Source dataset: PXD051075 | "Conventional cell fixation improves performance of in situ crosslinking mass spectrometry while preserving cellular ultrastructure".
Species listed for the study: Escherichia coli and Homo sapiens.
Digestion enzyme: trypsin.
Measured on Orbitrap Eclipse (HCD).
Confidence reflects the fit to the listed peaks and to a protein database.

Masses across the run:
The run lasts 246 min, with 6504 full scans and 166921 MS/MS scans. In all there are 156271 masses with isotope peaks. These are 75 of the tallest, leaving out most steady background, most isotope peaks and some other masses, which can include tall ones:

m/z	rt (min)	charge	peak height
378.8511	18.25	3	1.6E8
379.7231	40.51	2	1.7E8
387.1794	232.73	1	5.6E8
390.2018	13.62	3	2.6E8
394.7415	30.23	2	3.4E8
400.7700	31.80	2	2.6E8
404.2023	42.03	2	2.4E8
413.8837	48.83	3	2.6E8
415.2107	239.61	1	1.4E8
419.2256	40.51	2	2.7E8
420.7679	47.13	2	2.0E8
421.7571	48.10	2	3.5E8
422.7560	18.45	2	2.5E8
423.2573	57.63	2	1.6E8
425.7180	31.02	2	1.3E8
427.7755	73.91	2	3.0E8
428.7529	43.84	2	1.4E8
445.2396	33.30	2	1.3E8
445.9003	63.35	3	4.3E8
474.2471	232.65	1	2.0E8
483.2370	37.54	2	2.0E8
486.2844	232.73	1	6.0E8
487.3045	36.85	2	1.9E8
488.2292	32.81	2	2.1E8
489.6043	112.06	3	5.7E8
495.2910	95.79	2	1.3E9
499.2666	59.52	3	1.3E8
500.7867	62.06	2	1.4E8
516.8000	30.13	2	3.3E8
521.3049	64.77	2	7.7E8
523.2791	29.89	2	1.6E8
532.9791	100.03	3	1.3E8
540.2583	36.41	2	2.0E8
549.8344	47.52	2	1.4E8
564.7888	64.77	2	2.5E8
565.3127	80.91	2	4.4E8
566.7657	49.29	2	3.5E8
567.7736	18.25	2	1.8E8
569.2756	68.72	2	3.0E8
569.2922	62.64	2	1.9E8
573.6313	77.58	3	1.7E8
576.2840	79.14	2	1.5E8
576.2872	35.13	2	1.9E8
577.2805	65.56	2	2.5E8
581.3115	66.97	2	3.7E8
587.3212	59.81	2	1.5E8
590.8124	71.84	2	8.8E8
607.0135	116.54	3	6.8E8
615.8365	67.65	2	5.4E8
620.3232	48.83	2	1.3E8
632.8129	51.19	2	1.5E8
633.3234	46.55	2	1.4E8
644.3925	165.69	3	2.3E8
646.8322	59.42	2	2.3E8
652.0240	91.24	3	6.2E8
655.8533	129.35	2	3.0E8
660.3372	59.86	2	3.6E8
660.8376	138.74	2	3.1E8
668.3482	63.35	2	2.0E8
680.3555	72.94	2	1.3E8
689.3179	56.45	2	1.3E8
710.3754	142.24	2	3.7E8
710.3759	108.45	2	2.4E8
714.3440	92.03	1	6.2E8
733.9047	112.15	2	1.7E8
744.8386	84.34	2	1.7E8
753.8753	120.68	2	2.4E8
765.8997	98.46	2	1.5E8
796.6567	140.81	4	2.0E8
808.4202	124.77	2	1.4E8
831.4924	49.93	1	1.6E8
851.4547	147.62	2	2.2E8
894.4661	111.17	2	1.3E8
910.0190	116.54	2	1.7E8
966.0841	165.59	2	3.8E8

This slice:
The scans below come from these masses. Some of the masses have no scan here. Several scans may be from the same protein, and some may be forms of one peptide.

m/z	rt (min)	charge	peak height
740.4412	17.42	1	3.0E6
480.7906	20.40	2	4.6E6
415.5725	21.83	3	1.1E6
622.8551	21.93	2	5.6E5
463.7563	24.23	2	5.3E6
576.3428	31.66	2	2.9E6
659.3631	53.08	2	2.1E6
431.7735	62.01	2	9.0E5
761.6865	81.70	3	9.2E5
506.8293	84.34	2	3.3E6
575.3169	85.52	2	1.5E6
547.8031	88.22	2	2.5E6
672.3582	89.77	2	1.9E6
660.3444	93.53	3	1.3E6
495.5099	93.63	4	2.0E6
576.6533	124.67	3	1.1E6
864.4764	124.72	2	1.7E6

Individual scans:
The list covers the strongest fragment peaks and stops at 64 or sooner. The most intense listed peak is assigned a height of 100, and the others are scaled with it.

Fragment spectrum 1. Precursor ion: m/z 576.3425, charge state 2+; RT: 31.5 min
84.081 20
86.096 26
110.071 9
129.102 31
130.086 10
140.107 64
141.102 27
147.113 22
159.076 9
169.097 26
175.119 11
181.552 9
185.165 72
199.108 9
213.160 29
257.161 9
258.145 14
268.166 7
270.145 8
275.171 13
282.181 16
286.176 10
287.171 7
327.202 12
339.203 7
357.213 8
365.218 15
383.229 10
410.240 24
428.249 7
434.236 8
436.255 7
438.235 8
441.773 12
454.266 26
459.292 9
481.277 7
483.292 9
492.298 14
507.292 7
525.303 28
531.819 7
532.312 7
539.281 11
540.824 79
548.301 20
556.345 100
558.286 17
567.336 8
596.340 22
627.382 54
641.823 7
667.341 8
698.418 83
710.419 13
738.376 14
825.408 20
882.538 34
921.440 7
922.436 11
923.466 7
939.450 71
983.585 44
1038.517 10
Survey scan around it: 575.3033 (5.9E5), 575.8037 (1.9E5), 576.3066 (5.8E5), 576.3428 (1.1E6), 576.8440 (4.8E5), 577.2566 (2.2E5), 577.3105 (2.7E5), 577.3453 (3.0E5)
Call: APTK[+56.0262]AAPK[+56.0262]QK, probability 90%
Source protein: Large ribosomal subunit protein eL24 (RPL24, P83731)
Matched peaks:
y4	556.345
y6	698.418
y9(2+)	540.824
y5	627.382
y8	983.585
y7	882.538
y1-18	129.102
b5	525.303
a2	141.102
b4	454.266
b2	169.097
internal-PK[+56.0262]Q	410.240
b6	596.340
y1	147.113
immonium K-17	84.081
internal-PK[+56.0262]	282.181
internal-PTK[+56.0262]-18	365.218
y2-17	258.145
y8(2+)	492.298
y2	275.171
internal-K[+56.0262]AA	327.202
y7(2+)	441.773
internal-PTK[+56.0262]	383.229
y1-17	130.086
internal-TK[+56.0262]	286.176
y3	459.292
y8-18(2+)	483.292
y2-18	257.161
internal-PT	199.108
b3	270.145
internal-TK[+56.0262]A	357.213
precursor-18(2+)	567.336
b4-18	436.255
internal-TK[+56.0262]-18	268.166
b5-18	507.292
internal-APK[+56.0262]Q	481.277
y9-18(2+)	531.819
internal-TK[+56.0262]AA	428.249
y9-17(2+)	532.312
internal-TK[+56.0262]A-18	339.203

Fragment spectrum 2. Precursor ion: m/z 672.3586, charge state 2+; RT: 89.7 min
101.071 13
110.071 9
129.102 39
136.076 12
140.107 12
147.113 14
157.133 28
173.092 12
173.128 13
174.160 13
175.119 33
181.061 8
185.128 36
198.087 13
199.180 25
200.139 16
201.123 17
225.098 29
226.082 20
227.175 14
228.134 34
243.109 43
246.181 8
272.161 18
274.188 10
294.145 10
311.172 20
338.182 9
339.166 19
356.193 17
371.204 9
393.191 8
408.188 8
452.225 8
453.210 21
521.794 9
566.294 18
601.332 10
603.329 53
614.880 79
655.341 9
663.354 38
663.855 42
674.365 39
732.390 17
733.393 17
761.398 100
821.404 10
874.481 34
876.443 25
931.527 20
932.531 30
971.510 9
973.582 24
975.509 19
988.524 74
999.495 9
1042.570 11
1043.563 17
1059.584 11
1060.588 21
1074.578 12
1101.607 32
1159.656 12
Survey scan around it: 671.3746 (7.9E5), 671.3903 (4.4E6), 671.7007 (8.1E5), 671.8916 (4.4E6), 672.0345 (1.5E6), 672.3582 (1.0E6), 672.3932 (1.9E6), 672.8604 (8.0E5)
Call: QNINLSAPIMSR, probability 99%
Source protein: DNA replication licensing factor MCM6 (MCM6, Q14566)
Matched peaks:
y7	761.398
y9	988.524
y5	603.329
b2	243.109
precursor-18(2+)+i	663.855
y6	674.365
precursor-18(2+)	663.354
y8	874.481
internal-NI	228.134
y1	175.119
y10	1101.607
b2-18	225.098
b4-17	453.210
b2-17	226.082
b3-17	339.166
internal-LSA	272.161
b5-17	566.294
b3	356.193
internal-LS	201.123
internal-NI-28	200.139
a1	101.071
internal-LS-28	173.128
b3-18	338.182
y3	393.191
b4-18	452.225

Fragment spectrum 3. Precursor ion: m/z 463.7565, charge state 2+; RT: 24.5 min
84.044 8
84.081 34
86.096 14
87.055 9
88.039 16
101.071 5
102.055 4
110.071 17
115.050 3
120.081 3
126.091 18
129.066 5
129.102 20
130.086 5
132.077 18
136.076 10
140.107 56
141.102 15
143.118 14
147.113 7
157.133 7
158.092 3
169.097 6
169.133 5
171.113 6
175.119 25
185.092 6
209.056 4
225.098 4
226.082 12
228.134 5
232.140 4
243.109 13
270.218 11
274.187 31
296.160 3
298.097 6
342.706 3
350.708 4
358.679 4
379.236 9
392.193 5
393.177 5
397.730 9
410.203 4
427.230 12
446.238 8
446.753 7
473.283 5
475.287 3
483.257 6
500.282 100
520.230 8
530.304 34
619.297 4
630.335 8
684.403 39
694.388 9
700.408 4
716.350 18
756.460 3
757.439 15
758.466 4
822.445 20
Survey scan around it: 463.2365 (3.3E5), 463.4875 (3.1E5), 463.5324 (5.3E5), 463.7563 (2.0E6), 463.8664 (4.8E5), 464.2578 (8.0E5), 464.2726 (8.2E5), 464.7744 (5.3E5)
Call: NQK[+56.0262]PEVR, probability 90%
Source protein: Large ribosomal subunit protein eL24 (RPL24, P83731)
Matched peaks:
y4	500.282
y5	684.403
y2	274.187
y1	175.119
b2	243.109
b2-17	226.082
b3	427.230
a1	87.055
y6-18(2+)	397.730
immonium E-18	84.044
y4-17	483.257
immonium Q	101.071
b3-17	410.203
b2-18	225.098
immonium E	102.055
y1-17	158.092
y5(2+)	342.706

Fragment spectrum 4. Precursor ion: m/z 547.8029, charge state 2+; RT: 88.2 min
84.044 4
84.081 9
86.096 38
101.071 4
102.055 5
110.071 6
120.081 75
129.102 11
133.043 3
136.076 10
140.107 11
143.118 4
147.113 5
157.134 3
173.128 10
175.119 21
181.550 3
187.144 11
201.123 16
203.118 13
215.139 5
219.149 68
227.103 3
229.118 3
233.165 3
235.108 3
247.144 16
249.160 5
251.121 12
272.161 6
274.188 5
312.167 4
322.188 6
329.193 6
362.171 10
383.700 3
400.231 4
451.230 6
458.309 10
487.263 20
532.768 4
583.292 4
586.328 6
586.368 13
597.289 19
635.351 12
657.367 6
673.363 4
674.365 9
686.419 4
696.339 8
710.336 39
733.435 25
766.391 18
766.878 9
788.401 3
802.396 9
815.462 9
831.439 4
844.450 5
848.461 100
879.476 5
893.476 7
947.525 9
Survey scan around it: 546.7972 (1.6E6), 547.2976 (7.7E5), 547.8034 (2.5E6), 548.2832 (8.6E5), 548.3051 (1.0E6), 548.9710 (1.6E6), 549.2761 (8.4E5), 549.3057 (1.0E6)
Call: FVDFQK[+56.0262]VR, probability 90%
Source protein: DNA replication licensing factor MCM6 (MCM6, Q14566)
Matched peaks:
y6	848.461
immonium F	120.081
a2	219.149
y5	733.435
y1	175.119
b2	247.144
y4	586.368
b3	362.171
y3	458.309
y7	947.525
y2	274.188
immonium Q-17	84.044
immonium Q	101.071
y6-17	831.439

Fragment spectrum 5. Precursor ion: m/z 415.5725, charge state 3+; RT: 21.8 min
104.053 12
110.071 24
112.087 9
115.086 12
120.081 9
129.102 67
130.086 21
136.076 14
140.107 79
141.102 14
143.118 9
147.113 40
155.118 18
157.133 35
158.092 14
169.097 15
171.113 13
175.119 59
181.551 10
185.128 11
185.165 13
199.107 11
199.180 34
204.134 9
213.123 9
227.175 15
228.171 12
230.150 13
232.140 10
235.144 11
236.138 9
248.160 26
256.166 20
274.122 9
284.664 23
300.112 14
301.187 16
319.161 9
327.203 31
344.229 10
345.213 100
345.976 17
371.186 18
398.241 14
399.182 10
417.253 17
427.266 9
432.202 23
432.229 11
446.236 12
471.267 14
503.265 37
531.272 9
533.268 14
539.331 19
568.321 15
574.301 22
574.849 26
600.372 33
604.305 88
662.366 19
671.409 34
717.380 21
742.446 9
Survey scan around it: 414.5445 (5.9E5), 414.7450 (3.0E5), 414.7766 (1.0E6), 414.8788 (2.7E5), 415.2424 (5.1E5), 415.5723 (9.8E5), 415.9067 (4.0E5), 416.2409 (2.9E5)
Call: KTAMAAAK[+56.0262]APTK, probability 90%
Source protein: Large ribosomal subunit protein eL24 (RPL24, P83731)
Matched peaks:
y3	345.213
y1-18	129.102
y1	147.113
b5	503.265
y6	671.409
y5	600.372
y3-18	327.203
y2	248.160
b6	574.301
y1-17	130.086
b3	301.187
y4-18	398.241
b2	230.150
immonium M	104.053
b4	432.229
y7	742.446
internal-AMA	274.122
b2-17	213.123

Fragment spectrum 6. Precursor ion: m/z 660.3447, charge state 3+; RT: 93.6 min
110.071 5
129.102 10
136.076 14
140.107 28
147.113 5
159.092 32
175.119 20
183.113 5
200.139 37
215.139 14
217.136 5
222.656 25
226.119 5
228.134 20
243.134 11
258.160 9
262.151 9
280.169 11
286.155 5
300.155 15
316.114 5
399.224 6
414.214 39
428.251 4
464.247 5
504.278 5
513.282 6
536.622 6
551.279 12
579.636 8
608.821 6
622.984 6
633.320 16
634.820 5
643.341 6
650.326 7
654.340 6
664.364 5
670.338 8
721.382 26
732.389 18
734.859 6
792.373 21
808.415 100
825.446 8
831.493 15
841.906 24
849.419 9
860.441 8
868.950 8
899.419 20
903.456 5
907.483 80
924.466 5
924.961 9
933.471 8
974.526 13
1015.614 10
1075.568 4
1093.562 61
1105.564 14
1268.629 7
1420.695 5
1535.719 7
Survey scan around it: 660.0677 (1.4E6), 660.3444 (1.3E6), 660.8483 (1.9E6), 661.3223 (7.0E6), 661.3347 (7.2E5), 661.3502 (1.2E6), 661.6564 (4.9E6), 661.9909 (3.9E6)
Call: IEESIDRVYSLDDIRR, probability 90%
Source protein: DNA replication licensing factor MCM6 (MCM6, Q14566)
Matched peaks:
y3(2+)	222.656
y1	175.119
a2	215.139
immonium Y	136.076
y4(2+)	280.169
b2	243.134
y15-17(2+)	924.961
y14(2+)	868.950
y14(3+)	579.636
y14-17(2+)	860.441
y15(2+)	933.471
b13	1535.719
y13(3+)	536.622
precursor-18(3+)	654.340
b12	1420.695
Probable second peptide in the scan: NLWVSGLSSTTR/2 at m/z 660.85, with b2 228.134, b3 414.214, y4 464.247, b4 513.282, y5 551.279, y6 664.364, y7 721.382, y8 808.415, y9 907.483, y10 1093.562

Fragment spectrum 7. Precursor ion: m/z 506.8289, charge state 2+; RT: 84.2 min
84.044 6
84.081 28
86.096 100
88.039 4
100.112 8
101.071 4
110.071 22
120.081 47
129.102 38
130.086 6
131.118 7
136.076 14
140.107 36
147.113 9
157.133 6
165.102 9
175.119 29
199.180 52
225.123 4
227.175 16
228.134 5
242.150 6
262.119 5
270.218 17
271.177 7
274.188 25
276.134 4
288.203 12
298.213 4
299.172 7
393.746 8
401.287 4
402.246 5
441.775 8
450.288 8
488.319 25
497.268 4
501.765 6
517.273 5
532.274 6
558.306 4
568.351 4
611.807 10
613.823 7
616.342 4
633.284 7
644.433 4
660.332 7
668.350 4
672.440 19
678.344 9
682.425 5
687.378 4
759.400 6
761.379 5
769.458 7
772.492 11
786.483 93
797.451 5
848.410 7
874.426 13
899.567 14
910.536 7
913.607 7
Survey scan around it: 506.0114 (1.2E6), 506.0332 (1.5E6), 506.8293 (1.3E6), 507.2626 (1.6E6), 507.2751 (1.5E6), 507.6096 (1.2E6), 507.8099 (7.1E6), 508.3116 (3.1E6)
Call: LLNK[+56.0262]SIIR, probability 90%
Source protein: DNA replication licensing factor MCM6 (MCM6, Q14566)
Matched peaks:
immonium L/I	86.096
y6	786.483
a2	199.180
y1	175.119
y4	488.319
y5	672.440
b2	227.175
y7	899.567
y2	288.203
y7(2+)	450.288
y6(2+)	393.746
y7-17(2+)	441.775
y6-17	769.458
internal-NK[+56.0262]	299.172
y2-17	271.177
internal-LN	228.134
y3	401.287

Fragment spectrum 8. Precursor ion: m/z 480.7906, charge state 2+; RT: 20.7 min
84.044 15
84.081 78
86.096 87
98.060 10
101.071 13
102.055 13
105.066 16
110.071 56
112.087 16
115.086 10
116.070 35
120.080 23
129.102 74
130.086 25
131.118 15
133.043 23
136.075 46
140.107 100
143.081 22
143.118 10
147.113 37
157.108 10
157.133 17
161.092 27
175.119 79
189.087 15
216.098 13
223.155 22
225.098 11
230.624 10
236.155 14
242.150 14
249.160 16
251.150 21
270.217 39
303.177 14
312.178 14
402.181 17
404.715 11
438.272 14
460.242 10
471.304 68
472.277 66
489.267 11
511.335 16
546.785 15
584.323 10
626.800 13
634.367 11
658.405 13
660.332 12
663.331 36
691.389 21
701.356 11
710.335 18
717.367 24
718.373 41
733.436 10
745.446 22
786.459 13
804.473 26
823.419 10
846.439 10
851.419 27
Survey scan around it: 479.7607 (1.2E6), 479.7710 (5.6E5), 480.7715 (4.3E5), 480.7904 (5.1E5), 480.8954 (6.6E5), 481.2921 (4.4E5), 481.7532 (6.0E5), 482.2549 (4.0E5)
Call: RAVK[+56.0262]FQR, probability 75% or other, probability 25%
Source protein: Large ribosomal subunit protein eL24 (RPL24, P83731), if the peptide is right
Matched peaks:
y1	175.119
precursor-17(2+)	472.277
y6	804.473
immonium F	120.080
b4	511.335
immonium R-17	112.087
immonium Q-17	84.044
y2	303.177
b5	658.405
immonium Q	101.071
b6	786.459
y4	634.367
y5	733.436
y1-18	157.108

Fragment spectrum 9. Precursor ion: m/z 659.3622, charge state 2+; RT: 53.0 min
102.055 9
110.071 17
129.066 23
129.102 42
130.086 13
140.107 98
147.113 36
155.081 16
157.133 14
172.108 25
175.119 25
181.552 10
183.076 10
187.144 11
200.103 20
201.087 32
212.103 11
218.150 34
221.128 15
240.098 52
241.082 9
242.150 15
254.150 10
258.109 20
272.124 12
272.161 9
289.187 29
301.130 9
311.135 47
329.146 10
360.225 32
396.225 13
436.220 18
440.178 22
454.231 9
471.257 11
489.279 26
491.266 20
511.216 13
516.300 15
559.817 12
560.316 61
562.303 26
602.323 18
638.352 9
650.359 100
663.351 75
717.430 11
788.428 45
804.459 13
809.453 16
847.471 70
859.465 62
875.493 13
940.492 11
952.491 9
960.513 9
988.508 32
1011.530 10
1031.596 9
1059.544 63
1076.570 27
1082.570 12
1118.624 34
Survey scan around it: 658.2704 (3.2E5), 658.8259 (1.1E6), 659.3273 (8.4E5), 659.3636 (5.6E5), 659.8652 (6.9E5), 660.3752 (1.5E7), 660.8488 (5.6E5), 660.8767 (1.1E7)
Call: QASK[+56.0262]K[+56.0262]TAMAAAK, probability 90%
Source protein: Large ribosomal subunit protein eL24 (RPL24, P83731)
Matched peaks:
precursor-18(2+)	650.359
y7	663.351
y8	847.471
y1-18	129.102
y1	147.113
y10	1118.624
y2	218.150
y4	360.225
y3	289.187
y6	562.303
a2	172.108
b2	200.103
y5	491.266
b7-18	809.453
y9(2+)	516.300
y1-17	130.086
y10(2+)	559.817
b10-18	1082.570
b4	471.257
b8-18	940.492
b2-17	183.076
b9-18	1011.530
y9	1031.596
y3-17	272.161
b4-17	454.231
b5-17	638.352

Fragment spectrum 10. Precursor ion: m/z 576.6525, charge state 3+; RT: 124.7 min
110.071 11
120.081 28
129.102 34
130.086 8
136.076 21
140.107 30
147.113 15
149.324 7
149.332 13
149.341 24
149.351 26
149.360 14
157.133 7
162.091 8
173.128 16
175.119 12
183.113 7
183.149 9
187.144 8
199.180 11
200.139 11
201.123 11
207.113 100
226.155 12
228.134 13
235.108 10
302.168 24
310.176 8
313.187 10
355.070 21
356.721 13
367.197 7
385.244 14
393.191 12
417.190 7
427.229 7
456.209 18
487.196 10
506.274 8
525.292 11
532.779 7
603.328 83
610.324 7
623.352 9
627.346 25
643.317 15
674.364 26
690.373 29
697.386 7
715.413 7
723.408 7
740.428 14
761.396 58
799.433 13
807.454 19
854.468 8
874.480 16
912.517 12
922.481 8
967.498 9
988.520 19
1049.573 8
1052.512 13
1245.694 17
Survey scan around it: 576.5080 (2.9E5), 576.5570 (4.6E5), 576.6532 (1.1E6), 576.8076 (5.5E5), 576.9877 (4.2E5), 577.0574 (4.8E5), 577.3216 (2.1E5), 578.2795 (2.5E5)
Against scan 2, the neutral mass is about 384.23 Da heavier. The peaks in common include that scan's y1, y3, y5, y6, y7, y8 and y9. Shifted by that mass: that scan's b2 to 627.346 (b5 here), b3 to 740.428 (b6 here).
Call: SLK[+56.0262]QNINLSAPIMSR, probability 90%
Source protein: DNA replication licensing factor MCM6 (MCM6, Q14566)
Matched peaks:
y5	603.328
y7	761.396
y6	674.364
b5	627.346
y5(2+)	302.168
y9	988.520
a2	173.128
y8	874.480
b3	385.244
b6	740.428
y1	175.119
y3	393.191
b2	201.123
y4	506.274
b7	854.468
b5-17	610.324
b6-17	723.408
b2-18	183.113
internal-K[+56.0262]QN	427.229

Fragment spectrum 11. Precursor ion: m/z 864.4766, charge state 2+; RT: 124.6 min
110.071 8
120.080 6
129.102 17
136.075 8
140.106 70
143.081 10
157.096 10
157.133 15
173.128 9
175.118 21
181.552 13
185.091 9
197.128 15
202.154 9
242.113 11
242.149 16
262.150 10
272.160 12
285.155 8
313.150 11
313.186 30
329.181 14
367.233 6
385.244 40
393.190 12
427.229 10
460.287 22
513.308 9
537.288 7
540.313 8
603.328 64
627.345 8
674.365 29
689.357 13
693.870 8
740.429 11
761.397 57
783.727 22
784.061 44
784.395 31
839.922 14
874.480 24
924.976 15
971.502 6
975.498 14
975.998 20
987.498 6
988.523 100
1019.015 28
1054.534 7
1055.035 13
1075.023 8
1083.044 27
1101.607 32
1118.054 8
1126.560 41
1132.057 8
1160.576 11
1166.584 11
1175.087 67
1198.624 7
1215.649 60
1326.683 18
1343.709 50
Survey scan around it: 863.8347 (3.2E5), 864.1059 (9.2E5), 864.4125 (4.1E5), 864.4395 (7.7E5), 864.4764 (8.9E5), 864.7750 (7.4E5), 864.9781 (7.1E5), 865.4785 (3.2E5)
The same neutral mass as scan 10, at another charge and at about the same time. Shared peaks include scan 10's b6, y1, y3, y5, y6, y7, y8 and y9.
Call: SLK[+56.0262]QNINLSAPIMSR, probability 90%
Source protein: DNA replication licensing factor MCM6 (MCM6, Q14566)
Matched peaks:
y9	988.523
y5	603.328
y11	1215.649
y7	761.397
y12	1343.709
b3	385.244
y10	1101.607
internal-K[+56.0262]Q	313.186
y6	674.365
y8	874.480
y1	175.118
y12-17	1326.683
y3	393.190
internal-LSA	272.160
b6	740.429
internal-K[+56.0262]QN	427.229
y2	262.150
b4	513.308
a2	173.128
b5	627.345
internal-LK[+56.0262]QN	540.313
y11-17	1198.624
b3-18	367.233
y9-17	971.502

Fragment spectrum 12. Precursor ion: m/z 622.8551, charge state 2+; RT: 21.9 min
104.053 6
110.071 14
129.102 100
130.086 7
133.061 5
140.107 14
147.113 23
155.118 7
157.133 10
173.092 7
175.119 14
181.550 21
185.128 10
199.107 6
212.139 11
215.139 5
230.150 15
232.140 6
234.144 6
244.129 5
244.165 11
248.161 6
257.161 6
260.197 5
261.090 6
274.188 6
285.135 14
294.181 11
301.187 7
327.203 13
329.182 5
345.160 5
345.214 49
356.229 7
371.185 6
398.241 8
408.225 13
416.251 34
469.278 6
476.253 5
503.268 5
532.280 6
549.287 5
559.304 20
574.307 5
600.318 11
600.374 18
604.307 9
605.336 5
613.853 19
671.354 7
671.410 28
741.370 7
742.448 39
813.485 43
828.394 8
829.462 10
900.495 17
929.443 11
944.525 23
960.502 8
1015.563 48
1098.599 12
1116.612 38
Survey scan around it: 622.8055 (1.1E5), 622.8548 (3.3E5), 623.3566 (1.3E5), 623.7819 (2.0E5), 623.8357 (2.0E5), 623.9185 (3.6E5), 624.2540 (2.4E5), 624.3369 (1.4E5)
The same neutral mass as scan 5, at another charge and at about the same time. Shared peaks include scan 5's b5, b6, y1, y2, y3, y5, y6 and y7.
Call: KTAMAAAK[+56.0262]APTK, probability 90%
Source protein: Large ribosomal subunit protein eL24 (RPL24, P83731)
Matched peaks:
y1-18	129.102
y3	345.214
y10	1015.563
y8	813.485
y7	742.448
y11	1116.612
y4	416.251
y6	671.410
y9	944.525
y1	147.113
precursor-18(2+)	613.853
y5	600.374
b9	900.495
b2	230.150
y3-18	327.203
b11	1098.599
b2-18	212.139
b8	829.462
y4-18	398.241
y1-17	130.086
internal-TA	173.092
b3	301.187
immonium M	104.053
internal-PT	199.107
y2	248.161
b6	574.307
b5	503.268
internal-AMAA	345.160

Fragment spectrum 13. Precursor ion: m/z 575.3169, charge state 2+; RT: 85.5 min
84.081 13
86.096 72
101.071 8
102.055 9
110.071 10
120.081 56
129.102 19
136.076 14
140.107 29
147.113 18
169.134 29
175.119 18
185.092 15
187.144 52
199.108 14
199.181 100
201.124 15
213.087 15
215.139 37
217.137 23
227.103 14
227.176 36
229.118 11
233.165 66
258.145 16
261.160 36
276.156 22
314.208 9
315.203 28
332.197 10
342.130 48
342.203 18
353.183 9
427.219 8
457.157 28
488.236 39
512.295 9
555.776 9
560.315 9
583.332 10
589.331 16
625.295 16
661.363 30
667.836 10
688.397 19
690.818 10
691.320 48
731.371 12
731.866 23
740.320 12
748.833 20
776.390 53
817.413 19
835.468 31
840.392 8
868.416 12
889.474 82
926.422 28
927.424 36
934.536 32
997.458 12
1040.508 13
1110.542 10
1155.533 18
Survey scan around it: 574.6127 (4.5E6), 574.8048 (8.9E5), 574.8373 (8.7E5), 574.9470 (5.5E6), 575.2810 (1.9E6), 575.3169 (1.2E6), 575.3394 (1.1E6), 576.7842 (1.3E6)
Call: FLLDTNK[+56.0262]SR, probability 90%
Source protein: DNA replication licensing factor MCM6 (MCM6, Q14566)
Matched peaks:
y7	889.474
immonium L/I	86.096
a2	233.165
immonium F	120.081
y6	776.390
b2	261.160
y5	661.363
y1	175.119
internal-LLD	342.203
y4	560.315

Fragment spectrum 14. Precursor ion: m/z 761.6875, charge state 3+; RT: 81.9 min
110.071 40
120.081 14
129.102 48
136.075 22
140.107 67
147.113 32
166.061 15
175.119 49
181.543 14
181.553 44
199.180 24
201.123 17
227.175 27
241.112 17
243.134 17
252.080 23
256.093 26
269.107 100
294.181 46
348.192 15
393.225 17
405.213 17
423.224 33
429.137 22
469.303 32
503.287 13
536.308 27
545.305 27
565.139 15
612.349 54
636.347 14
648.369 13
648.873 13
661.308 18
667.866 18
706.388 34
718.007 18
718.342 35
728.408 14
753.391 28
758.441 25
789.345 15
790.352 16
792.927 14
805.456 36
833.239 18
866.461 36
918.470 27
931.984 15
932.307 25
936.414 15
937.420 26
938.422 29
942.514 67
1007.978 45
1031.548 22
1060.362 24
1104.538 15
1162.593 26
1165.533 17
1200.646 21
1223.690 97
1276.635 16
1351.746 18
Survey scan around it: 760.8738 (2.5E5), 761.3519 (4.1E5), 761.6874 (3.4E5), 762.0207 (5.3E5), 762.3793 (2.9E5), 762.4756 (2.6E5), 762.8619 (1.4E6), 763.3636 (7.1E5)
Call: MHC[+57.0215]C[+57.0215]DEVQPK[+56.0262]HVK[+56.0262]EAFR, probability 90%
Source protein: DNA replication licensing factor MCM6 (MCM6, Q14566)
Matched peaks:
b2	269.107
y9	1223.690
y7	942.514
y9(2+)	612.349
y1	175.119
y15(2+)	1007.978
immonium H	110.071
y6	805.456
y16(3+)+i	718.342
y5	706.388
b7	932.307
b8	1060.362
b3	429.137
b6	833.239
y10-17(2+)	667.866
y10	1351.746
y16(3+)	718.007
a2	241.112
y3	393.225
internal-C[+57.0215]C[+57.0215]DE	565.139
immonium F	120.081

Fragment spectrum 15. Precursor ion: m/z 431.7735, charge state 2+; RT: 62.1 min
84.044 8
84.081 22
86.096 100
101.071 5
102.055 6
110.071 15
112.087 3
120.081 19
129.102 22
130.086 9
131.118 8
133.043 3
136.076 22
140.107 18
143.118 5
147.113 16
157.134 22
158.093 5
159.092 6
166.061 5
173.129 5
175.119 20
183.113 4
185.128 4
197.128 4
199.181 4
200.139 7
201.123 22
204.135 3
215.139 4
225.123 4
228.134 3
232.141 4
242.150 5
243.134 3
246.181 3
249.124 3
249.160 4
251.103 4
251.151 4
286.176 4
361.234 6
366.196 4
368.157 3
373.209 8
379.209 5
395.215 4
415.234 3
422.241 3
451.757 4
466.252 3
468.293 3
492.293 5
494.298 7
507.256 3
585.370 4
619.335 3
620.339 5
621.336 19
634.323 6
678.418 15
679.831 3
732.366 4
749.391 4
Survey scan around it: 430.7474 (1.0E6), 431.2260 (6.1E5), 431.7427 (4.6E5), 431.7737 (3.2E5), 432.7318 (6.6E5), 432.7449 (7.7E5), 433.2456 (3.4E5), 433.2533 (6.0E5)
Call: ALK[+56.0262]TFVK, probability 55% or other, probability 45%
Source protein: DNA replication licensing factor MCM6 (MCM6, Q14566), if the peptide is right
Matched peaks:
immonium L/I	86.096
a2	157.134
immonium K-17	84.081
y1-18	129.102
immonium F	120.081
y1	147.113
y5	678.418
y1-17	130.086
y4	494.298
b2	185.128
y2	246.181

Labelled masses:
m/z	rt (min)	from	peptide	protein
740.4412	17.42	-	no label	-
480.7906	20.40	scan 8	RAVK[+56.0262]FQR (uncertain)	RPL24, if the peptide is right
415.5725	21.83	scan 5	KTAMAAAK[+56.0262]APTK	RPL24
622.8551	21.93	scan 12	KTAMAAAK[+56.0262]APTK	RPL24
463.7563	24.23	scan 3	NQK[+56.0262]PEVR	RPL24
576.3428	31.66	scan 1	APTK[+56.0262]AAPK[+56.0262]QK	RPL24
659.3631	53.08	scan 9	QASK[+56.0262]K[+56.0262]TAMAAAK	RPL24
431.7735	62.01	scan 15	ALK[+56.0262]TFVK (uncertain)	MCM6, if the peptide is right
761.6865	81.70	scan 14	MHC[+57.0215]C[+57.0215]DEVQPK[+56.0262]HVK[+56.0262]EAFR	MCM6
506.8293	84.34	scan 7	LLNK[+56.0262]SIIR	MCM6
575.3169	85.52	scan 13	FLLDTNK[+56.0262]SR	MCM6
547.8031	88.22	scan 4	FVDFQK[+56.0262]VR	MCM6
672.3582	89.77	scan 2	QNINLSAPIMSR	MCM6
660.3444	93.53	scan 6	IEESIDRVYSLDDIRR	MCM6
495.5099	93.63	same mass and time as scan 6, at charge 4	IEESIDRVYSLDDIRR	MCM6
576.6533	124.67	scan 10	SLK[+56.0262]QNINLSAPIMSR	MCM6
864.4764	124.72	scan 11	SLK[+56.0262]QNINLSAPIMSR	MCM6

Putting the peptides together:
- Scans 1, 3, 5, 9 and 12: 4 peptides of Large ribosomal subunit protein eL24 (RPL24, P83731). These scans cover residues 95-101 and 120-141 of its 157 residues. Scan 8 may belong here too.
- Scans 2, 4, 6, 7, 10, 11, 13 and 14: 7 peptides of DNA replication licensing factor MCM6 (MCM6, Q14566). These scans cover residues 191-207, 515-529, 559-574 and 634-658 of its 821 residues. Scan 15 may belong here too.